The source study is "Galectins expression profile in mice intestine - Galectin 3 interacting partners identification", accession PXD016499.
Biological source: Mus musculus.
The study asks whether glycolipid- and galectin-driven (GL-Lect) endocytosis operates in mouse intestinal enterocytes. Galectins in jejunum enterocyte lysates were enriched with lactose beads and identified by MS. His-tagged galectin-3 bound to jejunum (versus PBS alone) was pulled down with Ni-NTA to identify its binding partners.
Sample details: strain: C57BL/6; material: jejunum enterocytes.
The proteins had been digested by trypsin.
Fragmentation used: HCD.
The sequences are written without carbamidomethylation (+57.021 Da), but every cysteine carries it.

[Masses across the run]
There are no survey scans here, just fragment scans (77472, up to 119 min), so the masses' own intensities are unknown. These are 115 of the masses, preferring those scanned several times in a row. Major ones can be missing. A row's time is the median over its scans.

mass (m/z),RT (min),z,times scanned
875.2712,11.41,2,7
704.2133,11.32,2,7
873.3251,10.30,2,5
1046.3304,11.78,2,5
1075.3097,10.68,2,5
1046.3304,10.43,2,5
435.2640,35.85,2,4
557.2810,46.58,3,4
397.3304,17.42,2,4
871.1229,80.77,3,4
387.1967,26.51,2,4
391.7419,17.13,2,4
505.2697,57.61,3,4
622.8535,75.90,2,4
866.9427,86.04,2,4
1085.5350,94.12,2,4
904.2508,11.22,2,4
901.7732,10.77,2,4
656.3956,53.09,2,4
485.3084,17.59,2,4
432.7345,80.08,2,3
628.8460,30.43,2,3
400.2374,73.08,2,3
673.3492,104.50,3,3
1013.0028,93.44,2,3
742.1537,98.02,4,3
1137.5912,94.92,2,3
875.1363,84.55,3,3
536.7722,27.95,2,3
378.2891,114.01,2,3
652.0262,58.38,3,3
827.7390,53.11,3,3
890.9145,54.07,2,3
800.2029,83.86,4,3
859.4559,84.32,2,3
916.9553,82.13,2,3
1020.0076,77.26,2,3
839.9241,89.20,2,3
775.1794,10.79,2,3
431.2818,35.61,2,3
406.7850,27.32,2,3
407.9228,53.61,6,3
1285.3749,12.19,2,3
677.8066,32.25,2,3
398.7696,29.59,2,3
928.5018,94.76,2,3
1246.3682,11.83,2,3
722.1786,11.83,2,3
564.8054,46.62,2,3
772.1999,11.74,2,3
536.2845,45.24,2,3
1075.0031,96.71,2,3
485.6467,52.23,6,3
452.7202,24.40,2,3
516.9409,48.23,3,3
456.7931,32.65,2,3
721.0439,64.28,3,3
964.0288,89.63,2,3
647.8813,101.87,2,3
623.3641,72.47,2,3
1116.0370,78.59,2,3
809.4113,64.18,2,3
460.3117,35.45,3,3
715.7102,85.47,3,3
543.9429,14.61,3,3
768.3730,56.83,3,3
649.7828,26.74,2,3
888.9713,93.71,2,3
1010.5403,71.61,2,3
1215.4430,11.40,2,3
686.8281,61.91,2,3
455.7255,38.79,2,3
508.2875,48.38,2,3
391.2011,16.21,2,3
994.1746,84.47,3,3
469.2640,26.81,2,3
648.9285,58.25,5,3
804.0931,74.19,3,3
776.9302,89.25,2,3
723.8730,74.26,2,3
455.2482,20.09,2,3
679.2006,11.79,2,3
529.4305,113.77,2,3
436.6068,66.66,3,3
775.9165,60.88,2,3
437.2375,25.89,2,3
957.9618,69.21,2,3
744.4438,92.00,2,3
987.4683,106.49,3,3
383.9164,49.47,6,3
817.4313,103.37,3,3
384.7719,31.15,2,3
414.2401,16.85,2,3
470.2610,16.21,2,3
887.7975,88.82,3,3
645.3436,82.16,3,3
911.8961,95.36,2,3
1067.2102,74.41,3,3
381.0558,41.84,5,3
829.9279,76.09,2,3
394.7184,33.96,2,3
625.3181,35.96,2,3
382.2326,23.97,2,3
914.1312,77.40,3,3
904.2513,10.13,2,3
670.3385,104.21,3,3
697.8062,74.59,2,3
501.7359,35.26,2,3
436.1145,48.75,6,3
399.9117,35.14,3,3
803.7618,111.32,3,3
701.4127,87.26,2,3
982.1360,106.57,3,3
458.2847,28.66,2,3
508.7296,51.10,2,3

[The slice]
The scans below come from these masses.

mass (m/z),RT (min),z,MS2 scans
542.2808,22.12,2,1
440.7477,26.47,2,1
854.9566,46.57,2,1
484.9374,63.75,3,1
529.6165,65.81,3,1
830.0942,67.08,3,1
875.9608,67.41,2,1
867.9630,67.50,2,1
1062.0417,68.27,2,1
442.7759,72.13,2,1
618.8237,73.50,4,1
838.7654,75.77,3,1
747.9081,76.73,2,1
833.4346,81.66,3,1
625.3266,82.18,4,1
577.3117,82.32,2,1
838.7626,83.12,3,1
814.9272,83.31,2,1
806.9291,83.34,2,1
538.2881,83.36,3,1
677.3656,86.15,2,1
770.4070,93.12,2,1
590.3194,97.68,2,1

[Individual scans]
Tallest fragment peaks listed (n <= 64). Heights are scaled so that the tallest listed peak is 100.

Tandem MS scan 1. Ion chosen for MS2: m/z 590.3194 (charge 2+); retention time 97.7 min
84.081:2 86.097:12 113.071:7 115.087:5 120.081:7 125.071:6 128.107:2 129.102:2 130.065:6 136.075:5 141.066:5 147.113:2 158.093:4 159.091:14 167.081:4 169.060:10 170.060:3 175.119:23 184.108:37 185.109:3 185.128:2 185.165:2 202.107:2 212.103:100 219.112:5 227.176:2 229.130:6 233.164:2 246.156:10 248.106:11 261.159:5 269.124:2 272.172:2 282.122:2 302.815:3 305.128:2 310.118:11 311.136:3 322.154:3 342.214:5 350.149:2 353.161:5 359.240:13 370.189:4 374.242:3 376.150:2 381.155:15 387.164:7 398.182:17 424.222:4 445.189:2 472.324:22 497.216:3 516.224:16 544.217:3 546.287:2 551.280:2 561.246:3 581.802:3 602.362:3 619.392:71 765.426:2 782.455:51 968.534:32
Best hit: (+26)-ANWYFLLAR, 85% or another sequence or form, 15%
Fragment ions: 86.097 [immonium L/I]; 120.081 [immonium F]; 136.075 [immonium Y]; 158.093 [y(1)-NH3]; 159.091 [immonium W]; 175.119 [y(1)]; 184.108 [a(2)]; 185.128 [internal LA]; 212.103 [b(2)]; 227.176 [internal LL]; 229.130 [y(2)-NH3]; 233.164 [internal FL-CO]; 246.156 [y(2)]; 261.159 [internal FL]; 322.154 [internal WY-CO]; 342.214 [y(3)-NH3]; 350.149 [internal WY]; 359.240 [y(3)]; 370.189 [a(3)]; 374.242 [internal FLL]; 381.155 [b(3)-NH3]; 398.182 [b(3)]; 424.222 [internal YFL]; 472.324 [y(4)]; 497.216 [internal WYF]; 544.217 [b(4)-NH3]; 561.246 [b(4)]; 581.802 [precursor-NH3++]; 602.362 [y(5)-NH3]; 619.392 [y(5)]; 765.426 [y(6)-NH3]; 782.455 [y(6)]; 968.534 [y(7)]

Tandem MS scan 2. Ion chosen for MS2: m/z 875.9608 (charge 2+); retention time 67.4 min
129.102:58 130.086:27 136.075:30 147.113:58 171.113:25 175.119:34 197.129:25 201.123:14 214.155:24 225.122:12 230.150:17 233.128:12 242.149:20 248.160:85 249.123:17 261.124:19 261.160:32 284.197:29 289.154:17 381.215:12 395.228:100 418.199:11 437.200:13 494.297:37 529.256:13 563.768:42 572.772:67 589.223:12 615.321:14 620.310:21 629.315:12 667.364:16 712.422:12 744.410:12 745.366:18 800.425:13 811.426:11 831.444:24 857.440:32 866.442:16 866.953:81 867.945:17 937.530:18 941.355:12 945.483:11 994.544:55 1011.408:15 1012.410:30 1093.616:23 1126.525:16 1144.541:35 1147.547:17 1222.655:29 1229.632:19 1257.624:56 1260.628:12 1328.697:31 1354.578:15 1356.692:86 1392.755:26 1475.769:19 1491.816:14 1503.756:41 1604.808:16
Best hit: (ac)-VFEGNRPTNSIVFTK, 75% or another sequence or form, 25%
Fragment ions: 129.102 [y(1)-H2O]; 130.086 [y(1)-NH3]; 147.113 [y(1)]; 201.123 [internal SI]; 230.150 [y(2)-H2O]; 248.160 [y(2)]; 249.123 [internal FT]; 261.160 [a(2)]; 289.154 [b(2)]; 395.228 [y(3)]; 418.199 [b(3)]; 494.297 [y(4)]; 529.256 [b(9)++]; 563.768 [b(10)-H2O++]; 572.772 [b(10)++]; 620.310 [b(11)-H2O++]; 629.315 [b(11)++]; 667.364 [y(12)++]; 745.366 [b(6)]; 866.953 [precursor-H2O++]; 1126.525 [b(10)-H2O]; 1144.541 [b(10)]; 1229.632 [a(11)]; 1257.624 [b(11)]; 1328.697 [a(12)]; 1356.692 [b(12)]; 1475.769 [a(13)]; 1503.756 [b(13)]; 1604.808 [b(14)]

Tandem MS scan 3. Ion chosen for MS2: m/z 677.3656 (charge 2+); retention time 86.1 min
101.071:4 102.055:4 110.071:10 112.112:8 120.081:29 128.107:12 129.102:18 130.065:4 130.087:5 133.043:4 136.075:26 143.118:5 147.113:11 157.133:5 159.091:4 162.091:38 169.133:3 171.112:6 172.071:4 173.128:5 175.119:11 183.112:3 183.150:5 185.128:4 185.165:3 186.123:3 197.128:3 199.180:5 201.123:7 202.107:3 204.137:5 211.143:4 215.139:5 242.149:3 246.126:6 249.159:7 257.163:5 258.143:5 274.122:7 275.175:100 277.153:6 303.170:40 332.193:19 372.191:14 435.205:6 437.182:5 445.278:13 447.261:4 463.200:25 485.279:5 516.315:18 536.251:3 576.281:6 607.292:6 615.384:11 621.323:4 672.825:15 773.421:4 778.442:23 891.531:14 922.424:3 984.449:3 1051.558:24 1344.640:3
Best hit: (+26)-LYCIYVAIGQK, 85% or another sequence or form, 15%
Fragment ions: 101.071 [immonium Q]; 112.112 [a(1)]; 129.102 [y(1)-H2O]; 130.087 [y(1)-NH3]; 133.043 [immonium C(cam)]; 136.075 [immonium Y]; 143.118 [internal VA-CO]; 147.113 [y(1)]; 157.133 [internal AI-CO]; 171.112 [internal VA]; 185.128 [internal AI]; 242.149 [internal AIG]; 246.126 [internal CI-CO]; 249.159 [internal IY-CO]; 257.163 [y(2)-H2O]; 258.143 [y(2)-NH3]; 274.122 [internal CI]; 275.175 [y(2)]; 277.153 [internal IY]; 303.170 [b(2)]; 332.193 [y(3)]; 435.205 [a(3)]; 437.182 [internal YCI]; 445.278 [y(4)]; 447.261 [internal IYVA]; 463.200 [b(3)]; 516.315 [y(5)]; 536.251 [internal CIYV]; 576.281 [b(4)]; 615.384 [y(6)]; 778.442 [y(7)]; 891.531 [y(8)]; 1051.558 [y(9)]

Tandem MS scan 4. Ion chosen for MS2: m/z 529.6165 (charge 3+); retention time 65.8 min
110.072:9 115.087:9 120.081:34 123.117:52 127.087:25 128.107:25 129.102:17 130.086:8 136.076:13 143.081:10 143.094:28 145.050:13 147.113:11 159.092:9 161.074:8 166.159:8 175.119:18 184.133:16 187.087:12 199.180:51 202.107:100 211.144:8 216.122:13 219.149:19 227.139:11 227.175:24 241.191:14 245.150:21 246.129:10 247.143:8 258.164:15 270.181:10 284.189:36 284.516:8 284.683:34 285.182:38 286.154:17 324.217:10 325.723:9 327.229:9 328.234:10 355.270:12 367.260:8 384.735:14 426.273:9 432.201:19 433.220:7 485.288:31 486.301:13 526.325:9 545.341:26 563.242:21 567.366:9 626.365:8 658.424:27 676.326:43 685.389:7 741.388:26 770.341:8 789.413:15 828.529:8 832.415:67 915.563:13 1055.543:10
Best hit: VWFVSNIDGTHIAK, 90%
Fragment ions: 110.072 [immonium H]; 120.081 [immonium F]; 129.102 [y(1)-H2O]; 130.086 [y(1)-NH3]; 147.113 [y(1)]; 159.092 [immonium W]; 258.164 [a(2)]; 286.154 [b(2)]; 433.220 [b(3)]; 626.365 [y(6)]; 741.388 [y(7)]; 1055.543 [y(10)]
Further peaks fit a co-eluting peptide: LLGVLMPCR, charge 2, m/z 529.80; its peaks: 175.119 [y(1)]; 227.175 [b(2)]; 432.201 [y(3)]; 563.242 [y(4)]; 676.326 [y(5)]; 832.415 [y(7)]

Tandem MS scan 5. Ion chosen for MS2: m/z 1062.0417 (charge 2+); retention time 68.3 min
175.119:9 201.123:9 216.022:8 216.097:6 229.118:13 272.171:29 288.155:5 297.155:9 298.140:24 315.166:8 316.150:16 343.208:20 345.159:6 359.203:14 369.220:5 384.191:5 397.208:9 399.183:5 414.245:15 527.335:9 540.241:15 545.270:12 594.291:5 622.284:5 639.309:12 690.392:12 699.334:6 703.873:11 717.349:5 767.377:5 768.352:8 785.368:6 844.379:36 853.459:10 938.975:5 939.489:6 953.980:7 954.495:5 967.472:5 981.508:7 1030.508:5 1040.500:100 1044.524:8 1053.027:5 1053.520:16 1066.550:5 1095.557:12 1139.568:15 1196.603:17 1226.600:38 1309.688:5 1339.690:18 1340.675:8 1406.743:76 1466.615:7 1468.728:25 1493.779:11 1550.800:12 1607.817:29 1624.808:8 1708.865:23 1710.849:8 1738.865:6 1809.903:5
Best hit: VESVTGGSPLTNQYYLAAPR, 99%
Fragment ions: 175.119 [y(1)]; 201.123 [a(2)]; 216.097 [internal TN]; 229.118 [b(2)]; 272.171 [y(2)]; 288.155 [a(3)]; 298.140 [b(3)-H2O]; 315.166 [internal VTGG]; 316.150 [b(3)]; 343.208 [y(3)]; 397.208 [b(4)-H2O]; 414.245 [y(4)]; 527.335 [y(5)]; 690.392 [y(6)]; 699.334 [b(8)-H2O]; 703.873 [y(12)++]; 853.459 [y(7)]; 938.975 [y(18)-H2O++]; 981.508 [y(8)]; 1053.027 [precursor-H2O++]; 1053.520 [precursor-NH3++]; 1095.557 [y(9)]; 1196.603 [y(10)]; 1309.688 [y(11)]; 1406.743 [y(12)]; 1493.779 [y(13)]; 1550.800 [y(14)]; 1607.817 [y(15)]; 1708.865 [y(16)]

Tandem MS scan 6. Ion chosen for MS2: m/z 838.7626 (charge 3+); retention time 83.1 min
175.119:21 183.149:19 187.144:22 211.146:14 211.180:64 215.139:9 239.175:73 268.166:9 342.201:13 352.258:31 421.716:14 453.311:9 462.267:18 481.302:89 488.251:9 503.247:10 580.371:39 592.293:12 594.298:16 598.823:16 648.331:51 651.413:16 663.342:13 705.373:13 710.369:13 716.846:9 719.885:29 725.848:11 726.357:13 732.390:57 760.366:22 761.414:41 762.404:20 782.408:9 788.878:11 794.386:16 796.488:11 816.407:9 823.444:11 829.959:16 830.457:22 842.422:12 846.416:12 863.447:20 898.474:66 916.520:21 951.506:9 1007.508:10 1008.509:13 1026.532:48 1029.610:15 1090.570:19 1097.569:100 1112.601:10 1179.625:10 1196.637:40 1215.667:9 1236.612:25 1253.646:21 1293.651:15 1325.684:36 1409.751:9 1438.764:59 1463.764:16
Best hit: unknown

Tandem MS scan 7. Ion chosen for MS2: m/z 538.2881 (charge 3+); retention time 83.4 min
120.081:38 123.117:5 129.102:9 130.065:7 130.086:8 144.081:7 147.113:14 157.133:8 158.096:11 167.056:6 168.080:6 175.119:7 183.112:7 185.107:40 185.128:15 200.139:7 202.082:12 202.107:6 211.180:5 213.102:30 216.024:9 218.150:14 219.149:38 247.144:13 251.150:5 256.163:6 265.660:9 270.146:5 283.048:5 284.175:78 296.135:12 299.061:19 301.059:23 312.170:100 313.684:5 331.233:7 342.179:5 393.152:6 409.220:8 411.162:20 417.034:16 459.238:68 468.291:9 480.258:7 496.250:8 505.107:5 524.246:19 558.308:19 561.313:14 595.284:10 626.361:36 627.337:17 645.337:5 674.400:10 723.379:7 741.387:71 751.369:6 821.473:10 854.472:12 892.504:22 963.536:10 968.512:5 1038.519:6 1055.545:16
Against scan 4, this peptide measures about 26.01 Da heavier. Shared peaks include scan 4's y(1), y(6), y(7) and y(10). Moved by the same mass: scan 4's b(2) to 312.170, b(3) to 459.238.
Best hit: (+26)-VWFVSNIDGTHIAK, 90%
Fragment ions: 120.081 [immonium F]; 129.102 [y(1)-H2O]; 130.086 [y(1)-NH3]; 147.113 [y(1)]; 157.133 [internal IA-CO]; 185.128 [internal IA]; 200.139 [y(2)-H2O]; 202.082 [internal SN]; 218.150 [y(2)]; 219.149 [internal FV-CO]; 247.144 [internal FV]; 251.150 [internal HI]; 284.175 [a(2)]; 296.135 [internal GTH]; 312.170 [b(2)]; 313.684 [y(6)++]; 331.233 [y(3)]; 409.220 [internal GTHI]; 411.162 [internal DGTH]; 459.238 [b(3)]; 468.291 [y(4)]; 558.308 [b(4)]; 626.361 [y(6)]; 645.337 [b(5)]; 723.379 [y(7)-H2O]; 741.387 [y(7)]; 854.472 [y(8)]; 968.512 [y(9)]; 1038.519 [y(10)-NH3]; 1055.545 [y(10)]

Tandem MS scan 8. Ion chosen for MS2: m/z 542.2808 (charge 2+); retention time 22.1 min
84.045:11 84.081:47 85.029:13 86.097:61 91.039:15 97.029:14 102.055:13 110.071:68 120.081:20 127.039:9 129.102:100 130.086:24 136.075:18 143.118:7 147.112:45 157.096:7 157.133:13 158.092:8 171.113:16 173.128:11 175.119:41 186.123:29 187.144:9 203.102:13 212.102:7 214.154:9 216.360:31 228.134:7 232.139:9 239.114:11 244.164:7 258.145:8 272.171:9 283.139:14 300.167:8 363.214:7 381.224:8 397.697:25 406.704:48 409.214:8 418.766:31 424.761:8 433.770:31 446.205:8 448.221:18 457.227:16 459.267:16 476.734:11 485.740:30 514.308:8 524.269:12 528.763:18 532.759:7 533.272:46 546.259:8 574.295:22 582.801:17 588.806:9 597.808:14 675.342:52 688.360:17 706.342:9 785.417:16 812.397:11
Best hit: LGTHTDNIGR, 99%
Fragment ions: 86.097 [immonium L/I]; 110.071 [immonium H]; 143.118 [a(2)]; 158.092 [y(1)-NH3]; 171.113 [b(2)]; 175.119 [y(1)]; 228.134 [internal NI]; 232.139 [y(2)]; 239.114 [internal TH]; 244.164 [a(3)]; 381.224 [a(4)]; 397.697 [y(7)-H2O++]; 406.704 [y(7)++]; 409.214 [b(4)]; 448.221 [y(8)-H2O++]; 457.227 [y(8)++]; 459.267 [y(4)]; 476.734 [y(9)-H2O++]; 485.740 [y(9)++]; 533.272 [precursor-H2O++]; 574.295 [y(5)]; 675.342 [y(6)]; 812.397 [y(7)]

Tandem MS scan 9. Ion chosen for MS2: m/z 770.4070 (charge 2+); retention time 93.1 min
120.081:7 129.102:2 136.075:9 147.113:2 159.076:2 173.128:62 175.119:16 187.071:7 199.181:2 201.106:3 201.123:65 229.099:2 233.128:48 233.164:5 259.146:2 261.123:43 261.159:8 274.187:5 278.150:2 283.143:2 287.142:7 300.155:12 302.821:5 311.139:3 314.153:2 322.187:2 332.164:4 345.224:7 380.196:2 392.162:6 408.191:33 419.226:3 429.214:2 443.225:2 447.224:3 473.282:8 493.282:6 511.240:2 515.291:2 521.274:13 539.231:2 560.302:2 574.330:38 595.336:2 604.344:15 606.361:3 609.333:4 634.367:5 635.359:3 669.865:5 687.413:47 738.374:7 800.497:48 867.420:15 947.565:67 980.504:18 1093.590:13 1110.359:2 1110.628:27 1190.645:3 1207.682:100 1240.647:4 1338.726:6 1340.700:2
Best hit: GELFLLEESSIFR, 90%
Fragment ions: 120.081 [immonium F]; 159.076 [a(2)]; 175.119 [y(1)]; 187.071 [b(2)]; 300.155 [b(3)]; 322.187 [y(2)]; 419.226 [a(4)]; 429.214 [b(4)-H2O]; 447.224 [b(4)]; 560.302 [b(5)]; 609.333 [y(5)]; 738.374 [y(6)]; 867.420 [y(7)]; 980.504 [y(8)]; 1093.590 [y(9)]; 1240.647 [y(10)]
Further peaks fit a co-eluting peptide: SLMPYFLLTQAVR, charge 2, m/z 769.92; its peaks: 201.123 [b(2)]; 274.187 [y(2)]; 332.164 [b(3)]; 345.224 [y(3)]; 473.282 [y(4)]; 574.330 [y(5)]; 687.413 [y(6)]; 800.497 [y(7)]; 947.565 [y(8)]; 1110.628 [y(9)]; 1207.682 [y(10)]; 1338.726 [y(11)]

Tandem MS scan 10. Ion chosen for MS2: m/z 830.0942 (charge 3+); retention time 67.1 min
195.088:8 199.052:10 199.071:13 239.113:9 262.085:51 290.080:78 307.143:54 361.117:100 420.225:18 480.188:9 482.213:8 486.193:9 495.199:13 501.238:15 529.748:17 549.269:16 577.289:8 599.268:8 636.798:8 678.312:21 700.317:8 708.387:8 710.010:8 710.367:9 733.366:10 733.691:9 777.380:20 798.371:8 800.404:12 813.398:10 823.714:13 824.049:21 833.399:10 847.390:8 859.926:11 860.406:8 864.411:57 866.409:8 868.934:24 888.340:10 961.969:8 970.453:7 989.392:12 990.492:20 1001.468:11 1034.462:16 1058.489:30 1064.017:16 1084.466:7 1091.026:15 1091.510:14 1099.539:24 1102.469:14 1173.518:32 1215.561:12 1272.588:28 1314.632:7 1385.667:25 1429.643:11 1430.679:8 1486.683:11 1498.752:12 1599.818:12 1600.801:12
Best hit: LGHNQLHYLSM(ox)GGLQISSFKLE, 60% or another sequence or form, 40%
Fragment ions: 710.367 [y(6)]; 800.404 [b(7)]; 833.399 [b(15)++]

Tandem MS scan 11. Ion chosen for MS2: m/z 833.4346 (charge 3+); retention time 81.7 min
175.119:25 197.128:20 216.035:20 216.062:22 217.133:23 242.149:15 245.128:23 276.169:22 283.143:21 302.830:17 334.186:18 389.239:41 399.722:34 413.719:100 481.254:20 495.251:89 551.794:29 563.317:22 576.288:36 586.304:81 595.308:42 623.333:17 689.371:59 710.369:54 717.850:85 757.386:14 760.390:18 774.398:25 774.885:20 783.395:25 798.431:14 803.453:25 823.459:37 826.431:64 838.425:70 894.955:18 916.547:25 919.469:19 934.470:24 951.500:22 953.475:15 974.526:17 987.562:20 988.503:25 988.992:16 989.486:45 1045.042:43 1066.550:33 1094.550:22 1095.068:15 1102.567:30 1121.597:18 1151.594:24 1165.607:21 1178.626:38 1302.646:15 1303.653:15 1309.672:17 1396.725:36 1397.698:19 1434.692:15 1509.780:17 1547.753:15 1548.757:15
Best hit: (+26)-LGHNQLHYLSMGGLQISSFKLE, 80% or another sequence or form, 20%
Fragment ions: 197.128 [b(2)]; 242.149 [internal QL]; 276.169 [internal FK]; 334.186 [b(3)]; 389.239 [y(3)]; 413.719 [b(7)++]; 495.251 [b(8)++]; 551.794 [b(9)++]; 576.288 [b(5)]; 586.304 [b(10)-H2O++]; 595.308 [b(10)++]; 623.333 [y(5)]; 689.371 [b(6)]; 710.369 [y(6)]; 717.850 [b(13)++]; 774.398 [b(14)++]; 798.431 [a(7)]; 823.459 [y(7)]; 826.431 [b(7)]; 838.425 [b(15)++]; 894.955 [b(16)++]; 934.470 [y(8)-NH3]; 951.500 [y(8)]; 953.475 [y(17)-NH3++]; 989.486 [b(8)]; 1102.567 [b(9)]; 1151.594 [y(20)++]; 1178.626 [y(11)]; 1302.646 [b(11)-H2O]; 1303.653 [b(11)-H2O iso1]; 1309.672 [y(12)]; 1396.725 [y(13)]; 1434.692 [b(13)]; 1509.780 [y(14)]; 1547.753 [b(14)]; 1548.757 [b(14) iso1]

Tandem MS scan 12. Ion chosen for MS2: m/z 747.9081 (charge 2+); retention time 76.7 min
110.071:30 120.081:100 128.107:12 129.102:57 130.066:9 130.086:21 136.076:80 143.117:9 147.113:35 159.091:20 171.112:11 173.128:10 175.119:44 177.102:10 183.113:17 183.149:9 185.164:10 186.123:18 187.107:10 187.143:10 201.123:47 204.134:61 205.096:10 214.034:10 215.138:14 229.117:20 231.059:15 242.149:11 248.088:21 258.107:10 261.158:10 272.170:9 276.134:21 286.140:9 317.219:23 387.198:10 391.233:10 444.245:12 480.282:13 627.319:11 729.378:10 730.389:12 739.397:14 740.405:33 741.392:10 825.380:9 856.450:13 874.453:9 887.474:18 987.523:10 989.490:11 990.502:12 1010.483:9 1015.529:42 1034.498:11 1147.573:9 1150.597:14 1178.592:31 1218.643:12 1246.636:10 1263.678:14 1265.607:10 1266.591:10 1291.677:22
Best hit: (ac)-RSNLNIFQYIGK, 60% or another sequence or form, 40%
Fragment ions: 120.081 [immonium F]; 129.102 [y(1)-H2O]; 130.086 [y(1)-NH3]; 136.076 [immonium Y]; 143.117 [internal IG-CO]; 147.113 [y(1)]; 171.112 [internal IG]; 186.123 [y(2)-H2O]; 187.107 [y(2)-NH3]; 204.134 [y(2)]; 261.158 [internal IF]; 276.134 [internal FQ]; 317.219 [y(3)]; 444.245 [b(7)++]; 480.282 [y(4)]; 627.319 [b(5)]; 739.397 [precursor-NH3++]; 740.405 [b(6)]; 887.474 [b(7)]; 1015.529 [b(8)]; 1150.597 [a(9)]; 1178.592 [b(9)]; 1263.678 [a(10)]; 1291.677 [b(10)]

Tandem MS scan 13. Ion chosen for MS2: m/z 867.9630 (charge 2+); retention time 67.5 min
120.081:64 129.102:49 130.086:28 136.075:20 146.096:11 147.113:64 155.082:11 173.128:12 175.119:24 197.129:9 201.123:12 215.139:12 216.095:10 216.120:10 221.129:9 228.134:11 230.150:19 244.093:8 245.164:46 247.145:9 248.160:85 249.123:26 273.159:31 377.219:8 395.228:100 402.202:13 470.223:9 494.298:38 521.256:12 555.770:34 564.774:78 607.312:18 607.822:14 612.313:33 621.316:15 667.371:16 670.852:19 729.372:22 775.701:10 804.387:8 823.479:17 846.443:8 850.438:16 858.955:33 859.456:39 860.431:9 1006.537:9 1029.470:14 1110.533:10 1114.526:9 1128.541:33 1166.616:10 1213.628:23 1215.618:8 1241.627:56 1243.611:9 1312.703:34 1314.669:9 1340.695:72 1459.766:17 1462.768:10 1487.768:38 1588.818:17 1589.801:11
Best hit: (+26)-VFEGNRPTNSIVFTK, 75% or another sequence or form, 25%
Fragment ions: 120.081 [immonium F]; 129.102 [y(1)-H2O]; 130.086 [y(1)-NH3]; 147.113 [y(1)]; 173.128 [internal SI-CO]; 201.123 [internal SI]; 221.129 [internal FT-CO]; 230.150 [y(2)-H2O]; 245.164 [a(2)]; 247.145 [internal VF]; 248.160 [y(2)]; 249.123 [internal FT]; 273.159 [b(2)]; 377.219 [y(3)-H2O]; 395.228 [y(3)]; 402.202 [b(3)]; 494.298 [y(4)]; 521.256 [b(9)++]; 555.770 [b(10)-H2O++]; 564.774 [b(10)++]; 612.313 [b(11)-H2O++]; 621.316 [b(11)++]; 667.371 [y(12)++]; 670.852 [b(12)++]; 729.372 [b(6)]; 858.955 [precursor-H2O++]; 859.456 [precursor-NH3++]; 1110.533 [b(10)-H2O]; 1128.541 [b(10)]; 1213.628 [a(11)]; 1241.627 [b(11)]; 1312.703 [a(12)]; 1340.695 [b(12)]; 1459.766 [a(13)]; 1462.768 [y(13)]; 1487.768 [b(13)]; 1588.818 [b(14)]

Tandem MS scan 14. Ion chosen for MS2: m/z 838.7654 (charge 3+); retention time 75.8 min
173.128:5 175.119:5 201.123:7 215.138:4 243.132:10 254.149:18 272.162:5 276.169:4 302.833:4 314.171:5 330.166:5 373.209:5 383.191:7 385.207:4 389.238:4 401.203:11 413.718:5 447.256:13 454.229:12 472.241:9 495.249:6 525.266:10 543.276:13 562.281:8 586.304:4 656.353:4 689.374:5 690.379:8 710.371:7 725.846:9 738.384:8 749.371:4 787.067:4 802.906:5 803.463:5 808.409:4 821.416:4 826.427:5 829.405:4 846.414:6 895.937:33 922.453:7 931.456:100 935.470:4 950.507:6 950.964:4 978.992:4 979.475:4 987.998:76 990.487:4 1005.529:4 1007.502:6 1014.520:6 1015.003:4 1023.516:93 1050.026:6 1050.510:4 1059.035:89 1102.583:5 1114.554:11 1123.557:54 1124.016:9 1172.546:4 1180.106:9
Best hit: no reliable match

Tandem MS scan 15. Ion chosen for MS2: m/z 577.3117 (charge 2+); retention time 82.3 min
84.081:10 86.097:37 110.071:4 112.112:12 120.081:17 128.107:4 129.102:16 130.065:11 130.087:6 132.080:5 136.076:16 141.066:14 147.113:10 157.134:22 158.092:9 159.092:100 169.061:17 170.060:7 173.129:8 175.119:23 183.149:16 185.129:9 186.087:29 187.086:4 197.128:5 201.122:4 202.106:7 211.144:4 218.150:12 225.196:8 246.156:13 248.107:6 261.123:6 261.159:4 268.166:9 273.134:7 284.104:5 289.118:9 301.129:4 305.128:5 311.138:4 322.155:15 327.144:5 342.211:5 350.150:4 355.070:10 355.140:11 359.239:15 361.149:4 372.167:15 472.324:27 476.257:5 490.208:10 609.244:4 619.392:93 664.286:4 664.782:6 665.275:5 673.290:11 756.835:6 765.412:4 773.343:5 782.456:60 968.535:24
Compared with scan 1, the neutral mass is about 26.02 Da lighter. The peaks in common include scan 1's y(1), y(2), y(3), y(4), y(5), y(6) and y(7). Moved by the same mass: that scan's b(2) to 186.087, b(3) to 372.167.
Best hit: ANWYFLLAR, 99%
Fragment ions: 86.097 [immonium L/I]; 120.081 [immonium F]; 136.076 [immonium Y]; 157.134 [internal LA-CO]; 158.092 [a(2)]; 159.092 [immonium W]; 169.061 [b(2)-NH3]; 175.119 [y(1)]; 185.129 [internal LA]; 186.087 [b(2)]; 246.156 [y(2)]; 261.159 [internal FL]; 273.134 [internal NW-CO]; 301.129 [internal NW]; 311.138 [internal YF]; 322.155 [internal WY-CO]; 342.211 [y(3)-NH3]; 350.150 [internal WY]; 355.140 [b(3)-NH3]; 359.239 [y(3)]; 372.167 [b(3)]; 472.324 [y(4)]; 476.257 [y(7)-NH3++]; 619.392 [y(5)]; 664.286 [b(5)-H2O]; 665.275 [b(5)-NH3]; 782.456 [y(6)]; 968.535 [y(7)]

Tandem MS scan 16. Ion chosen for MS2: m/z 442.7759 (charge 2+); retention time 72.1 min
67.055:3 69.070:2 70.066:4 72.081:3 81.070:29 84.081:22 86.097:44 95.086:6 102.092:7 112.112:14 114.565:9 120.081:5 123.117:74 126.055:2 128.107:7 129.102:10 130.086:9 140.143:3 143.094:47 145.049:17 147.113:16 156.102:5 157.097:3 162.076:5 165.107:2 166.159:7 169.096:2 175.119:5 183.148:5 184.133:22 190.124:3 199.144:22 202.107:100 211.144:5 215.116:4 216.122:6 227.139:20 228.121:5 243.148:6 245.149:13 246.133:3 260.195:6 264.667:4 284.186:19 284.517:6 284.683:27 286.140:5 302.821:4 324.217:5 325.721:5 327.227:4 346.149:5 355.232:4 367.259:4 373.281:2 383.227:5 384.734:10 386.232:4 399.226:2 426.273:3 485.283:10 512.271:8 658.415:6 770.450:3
Best hit: (+26)-ISGVELLK, 65% or another sequence or form, 35%
Fragment ions: 72.081 [immonium V]; 84.081 [immonium K-NH3]; 86.097 [immonium L/I]; 112.112 [a(1)]; 129.102 [y(1)-H2O]; 130.086 [y(1)-NH3]; 147.113 [y(1)]; 199.144 [a(2)]; 227.139 [b(2)]; 260.195 [y(2)]; 286.140 [internal GVE]; 355.232 [a(4)]; 373.281 [y(3)]; 383.227 [b(4)]; 399.226 [internal GVEL]; 512.271 [b(5)]; 658.415 [y(6)]

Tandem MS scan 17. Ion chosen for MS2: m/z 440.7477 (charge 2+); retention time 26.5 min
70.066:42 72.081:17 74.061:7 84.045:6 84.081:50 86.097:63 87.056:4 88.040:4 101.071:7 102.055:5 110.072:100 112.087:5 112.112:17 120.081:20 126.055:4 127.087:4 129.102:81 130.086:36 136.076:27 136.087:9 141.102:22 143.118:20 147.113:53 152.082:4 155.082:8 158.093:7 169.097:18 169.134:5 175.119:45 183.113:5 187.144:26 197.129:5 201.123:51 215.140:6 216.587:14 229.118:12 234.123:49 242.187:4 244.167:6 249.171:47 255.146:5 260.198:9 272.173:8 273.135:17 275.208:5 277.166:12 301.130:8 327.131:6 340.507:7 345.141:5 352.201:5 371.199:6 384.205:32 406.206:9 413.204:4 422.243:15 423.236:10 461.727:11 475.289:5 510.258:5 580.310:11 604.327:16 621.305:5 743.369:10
Best hit: (+26)-IHETNLK, 85% or another sequence or form, 15%
Fragment ions: 74.061 [immonium T]; 84.045 [immonium E-H2O]; 84.081 [immonium K-NH3]; 86.097 [immonium L/I]; 87.056 [immonium N]; 102.055 [immonium E]; 110.072 [immonium H]; 112.112 [a(1)]; 129.102 [y(1)-H2O]; 130.086 [y(1)-NH3]; 147.113 [y(1)]; 242.187 [y(2)-H2O]; 249.171 [a(2)]; 260.198 [y(2)]; 277.166 [b(2)]; 327.131 [internal ETN-H2O]; 345.141 [internal ETN]; 371.199 [y(6)++]; 406.206 [b(3)]; 475.289 [y(4)]; 604.327 [y(5)]; 621.305 [b(5)]

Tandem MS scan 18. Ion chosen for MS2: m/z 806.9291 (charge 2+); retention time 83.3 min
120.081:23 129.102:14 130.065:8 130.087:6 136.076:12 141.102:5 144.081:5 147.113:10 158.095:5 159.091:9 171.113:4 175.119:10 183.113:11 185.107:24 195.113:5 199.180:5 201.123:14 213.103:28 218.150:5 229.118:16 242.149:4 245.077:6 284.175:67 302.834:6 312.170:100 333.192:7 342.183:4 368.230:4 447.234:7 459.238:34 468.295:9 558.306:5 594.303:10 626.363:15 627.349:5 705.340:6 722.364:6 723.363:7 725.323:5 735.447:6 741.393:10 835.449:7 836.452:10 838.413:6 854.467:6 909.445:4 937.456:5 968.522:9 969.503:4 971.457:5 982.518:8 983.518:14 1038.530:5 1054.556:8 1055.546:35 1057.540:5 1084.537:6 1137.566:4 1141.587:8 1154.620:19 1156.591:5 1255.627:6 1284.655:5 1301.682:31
The same neutral mass as scan 7, in a different charge state and at about the same time. The peaks in common include scan 7's y(1), y(2), y(4), y(6), y(7), y(8), y(9) and y(10).
Best hit: (+26)-VWFVSNIDGTHIAK, 85% or another sequence or form, 15%
Fragment ions: 120.081 [immonium F]; 129.102 [y(1)-H2O]; 130.087 [y(1)-NH3]; 147.113 [y(1)]; 159.091 [immonium W]; 201.123 [y(2)-NH3]; 218.150 [y(2)]; 229.118 [internal ID]; 284.175 [a(2)]; 312.170 [b(2)]; 459.238 [b(3)]; 468.295 [y(4)]; 558.306 [b(4)]; 626.363 [y(6)]; 741.393 [y(7)]; 836.452 [y(8)-H2O]; 854.467 [y(8)]; 968.522 [y(9)]; 1038.530 [y(10)-NH3]; 1055.546 [y(10)]; 1154.620 [y(11)]; 1284.655 [y(12)-NH3]; 1301.682 [y(12)]

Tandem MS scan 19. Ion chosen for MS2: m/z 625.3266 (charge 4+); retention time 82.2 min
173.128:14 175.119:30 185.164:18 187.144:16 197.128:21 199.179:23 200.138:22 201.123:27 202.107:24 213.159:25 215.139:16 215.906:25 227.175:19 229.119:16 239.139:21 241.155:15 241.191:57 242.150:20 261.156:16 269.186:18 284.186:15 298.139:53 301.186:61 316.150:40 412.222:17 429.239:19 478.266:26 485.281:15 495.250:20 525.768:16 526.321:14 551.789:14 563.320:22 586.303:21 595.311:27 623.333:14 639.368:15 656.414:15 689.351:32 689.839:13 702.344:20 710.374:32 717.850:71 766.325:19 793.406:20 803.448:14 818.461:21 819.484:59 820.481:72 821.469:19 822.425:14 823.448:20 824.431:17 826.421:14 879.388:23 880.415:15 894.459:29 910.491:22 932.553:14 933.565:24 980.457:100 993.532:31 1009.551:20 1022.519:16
Best hit: unknown

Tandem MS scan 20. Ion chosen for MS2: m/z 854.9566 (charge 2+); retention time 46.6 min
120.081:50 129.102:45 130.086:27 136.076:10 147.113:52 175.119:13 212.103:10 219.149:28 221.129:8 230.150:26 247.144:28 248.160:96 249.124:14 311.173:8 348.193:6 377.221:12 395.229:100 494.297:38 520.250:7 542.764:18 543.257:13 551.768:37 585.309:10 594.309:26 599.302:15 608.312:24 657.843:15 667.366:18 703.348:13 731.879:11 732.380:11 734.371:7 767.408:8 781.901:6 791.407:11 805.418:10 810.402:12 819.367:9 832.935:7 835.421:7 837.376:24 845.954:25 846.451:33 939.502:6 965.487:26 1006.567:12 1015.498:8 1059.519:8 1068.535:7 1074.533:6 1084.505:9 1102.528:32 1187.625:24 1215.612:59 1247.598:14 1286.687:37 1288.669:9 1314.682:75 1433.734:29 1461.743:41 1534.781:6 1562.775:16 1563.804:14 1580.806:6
Best hit: VFEGNRPTNSIVFTK, 99%
Fragment ions: 120.081 [immonium F]; 129.102 [y(1)-H2O]; 130.086 [y(1)-NH3]; 147.113 [y(1)]; 219.149 [a(2)]; 221.129 [internal FT-CO]; 230.150 [y(2)-H2O]; 247.144 [b(2)]; 248.160 [y(2)]; 249.124 [internal FT]; 348.193 [a(3)]; 377.221 [y(3)-H2O]; 395.229 [y(3)]; 494.297 [y(4)]; 542.764 [b(10)-H2O++]; 543.257 [b(10)-NH3++]; 551.768 [b(10)++]; 599.302 [b(11)-H2O++]; 608.312 [b(11)++]; 657.843 [b(12)++]; 667.366 [y(12)++]; 703.348 [b(6)]; 731.879 [y(13)++]; 732.380 [y(13)++ iso1]; 781.901 [b(14)++]; 805.418 [y(14)++]; 845.954 [precursor-H2O++]; 846.451 [precursor-H2O++ iso1]; 1015.498 [b(9)]; 1074.533 [a(10)]; 1102.528 [b(10)]; 1187.625 [a(11)]; 1215.612 [b(11)]; 1286.687 [a(12)]; 1314.682 [b(12)]; 1461.743 [b(13)]
Further peaks fit a co-eluting peptide: MSGECAPNVSVSVSTSHTTISGGGSR, charge 3, m/z 855.73; its peaks: 175.119 [y(1)]; 520.250 [y(6)]; 835.421 [y(9)]; 1059.519 [y(11)]; 1247.598 [y(13)]

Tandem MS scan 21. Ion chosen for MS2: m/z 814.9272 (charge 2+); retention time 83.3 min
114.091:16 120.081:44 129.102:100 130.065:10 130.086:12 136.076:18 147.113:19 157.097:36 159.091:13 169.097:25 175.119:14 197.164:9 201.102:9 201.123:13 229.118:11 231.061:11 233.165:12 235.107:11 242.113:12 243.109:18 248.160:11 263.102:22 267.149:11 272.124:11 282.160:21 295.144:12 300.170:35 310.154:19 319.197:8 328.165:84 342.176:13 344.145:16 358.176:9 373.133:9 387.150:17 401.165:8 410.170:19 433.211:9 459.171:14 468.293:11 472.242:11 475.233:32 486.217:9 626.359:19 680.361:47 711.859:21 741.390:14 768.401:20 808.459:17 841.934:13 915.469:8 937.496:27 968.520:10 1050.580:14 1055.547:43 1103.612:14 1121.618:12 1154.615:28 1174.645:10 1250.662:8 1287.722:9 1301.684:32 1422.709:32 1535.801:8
Compared with scan 4, this peptide measures about 42.01 Da heavier. Shared peaks include that scan's y(1), y(6), y(7) and y(10). Moved by the same mass: scan 4's b(2) to 328.165, b(3) to 475.233.
Best hit: (ac)-VWFVSNIDGTHIAK, 80% or another sequence or form, 20%
Fragment ions: 114.091 [a(1)]; 120.081 [immonium F]; 129.102 [y(1)-H2O]; 130.086 [y(1)-NH3]; 147.113 [y(1)]; 159.091 [immonium W]; 201.123 [y(2)-NH3]; 300.170 [a(2)]; 310.154 [b(2)-H2O]; 328.165 [b(2)]; 468.293 [y(4)]; 475.233 [b(3)]; 626.359 [y(6)]; 741.390 [y(7)]; 968.520 [y(9)]; 1055.547 [y(10)]; 1154.615 [y(11)]; 1301.684 [y(12)]

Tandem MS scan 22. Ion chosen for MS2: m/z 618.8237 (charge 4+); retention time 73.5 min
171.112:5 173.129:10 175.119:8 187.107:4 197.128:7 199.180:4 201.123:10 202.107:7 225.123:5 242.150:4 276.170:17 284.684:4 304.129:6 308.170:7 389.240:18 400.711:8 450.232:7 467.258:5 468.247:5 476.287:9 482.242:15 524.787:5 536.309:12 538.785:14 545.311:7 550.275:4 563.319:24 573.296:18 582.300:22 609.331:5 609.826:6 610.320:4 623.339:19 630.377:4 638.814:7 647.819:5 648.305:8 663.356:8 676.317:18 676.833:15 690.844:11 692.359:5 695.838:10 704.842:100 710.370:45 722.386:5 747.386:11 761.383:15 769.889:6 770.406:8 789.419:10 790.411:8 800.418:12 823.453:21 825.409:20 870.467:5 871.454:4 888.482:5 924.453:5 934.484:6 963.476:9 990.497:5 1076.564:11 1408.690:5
Best hit: LGHNQLHYLSMGGLQISSFKLE, 99%
Fragment ions: 171.112 [b(2)]; 173.129 [internal LS-CO]; 201.123 [internal LS]; 242.150 [internal QL]; 276.170 [internal FK]; 308.170 [b(3)]; 389.240 [y(3)]; 400.711 [b(7)++]; 450.232 [internal SSFK]; 467.258 [y(8)-H2O++]; 476.287 [internal SFKL]; 482.242 [b(8)++]; 536.309 [y(4)]; 538.785 [b(9)++]; 550.275 [b(5)]; 573.296 [b(10)-H2O++]; 582.300 [b(10)++]; 623.339 [y(5)]; 638.814 [b(11)-H2O++]; 647.819 [b(11)++]; 663.356 [b(6)]; 692.359 [y(6)-H2O]; 695.838 [b(13)-H2O++]; 704.842 [b(13)++]; 710.370 [y(6)]; 761.383 [b(14)++]; 800.418 [b(7)]; 823.453 [y(7)]; 825.409 [b(15)++]; 934.484 [y(8)-NH3]; 963.476 [b(8)]; 1076.564 [b(9)]; 1408.690 [b(13)]

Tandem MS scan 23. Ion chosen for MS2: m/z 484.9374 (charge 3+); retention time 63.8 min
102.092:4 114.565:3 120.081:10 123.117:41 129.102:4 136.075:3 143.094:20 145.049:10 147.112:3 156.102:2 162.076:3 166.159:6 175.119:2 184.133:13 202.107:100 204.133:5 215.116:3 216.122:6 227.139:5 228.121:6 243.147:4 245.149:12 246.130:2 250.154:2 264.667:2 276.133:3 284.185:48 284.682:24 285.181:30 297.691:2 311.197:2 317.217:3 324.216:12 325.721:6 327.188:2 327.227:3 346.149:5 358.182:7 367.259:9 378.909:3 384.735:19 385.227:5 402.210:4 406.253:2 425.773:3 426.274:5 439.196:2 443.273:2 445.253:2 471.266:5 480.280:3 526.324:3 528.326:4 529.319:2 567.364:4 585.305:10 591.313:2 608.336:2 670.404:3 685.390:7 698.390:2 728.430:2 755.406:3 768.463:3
Best hit: RSNLNIFQYIGK, 90%
Fragment ions: 120.081 [immonium F]; 129.102 [y(1)-H2O]; 136.075 [immonium Y]; 147.112 [y(1)]; 204.133 [y(2)]; 317.217 [y(3)]; 358.182 [b(3)]; 443.273 [a(4)]; 471.266 [b(4)]; 480.280 [y(4)]; 585.305 [b(5)]; 591.313 [y(5)-NH3]; 608.336 [y(5)]; 698.390 [b(6)]; 755.406 [y(6)]

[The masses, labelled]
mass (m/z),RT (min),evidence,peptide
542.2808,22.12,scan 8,LGTHTDNIGR
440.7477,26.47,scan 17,(+26)-IHETNLK
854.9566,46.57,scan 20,VFEGNRPTNSIVFTK
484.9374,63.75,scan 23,RSNLNIFQYIGK
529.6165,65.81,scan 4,VWFVSNIDGTHIAK
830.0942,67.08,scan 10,LGHNQLHYLSM(ox)GGLQISSFKLE (uncertain)
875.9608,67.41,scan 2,(ac)-VFEGNRPTNSIVFTK (uncertain)
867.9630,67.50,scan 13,(+26)-VFEGNRPTNSIVFTK (uncertain)
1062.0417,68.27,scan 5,VESVTGGSPLTNQYYLAAPR
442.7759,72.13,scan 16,(+26)-ISGVELLK (uncertain)
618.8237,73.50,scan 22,LGHNQLHYLSMGGLQISSFKLE
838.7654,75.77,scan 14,not assigned
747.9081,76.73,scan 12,(ac)-RSNLNIFQYIGK (uncertain)
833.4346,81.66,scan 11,(+26)-LGHNQLHYLSMGGLQISSFKLE (uncertain)
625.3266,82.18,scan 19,not assigned
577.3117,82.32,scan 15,ANWYFLLAR
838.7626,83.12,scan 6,not assigned
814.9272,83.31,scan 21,(ac)-VWFVSNIDGTHIAK (uncertain)
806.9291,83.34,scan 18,(+26)-VWFVSNIDGTHIAK
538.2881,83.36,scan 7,(+26)-VWFVSNIDGTHIAK
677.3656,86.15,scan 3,(+26)-LYCIYVAIGQK
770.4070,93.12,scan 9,GELFLLEESSIFR
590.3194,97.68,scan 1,(+26)-ANWYFLLAR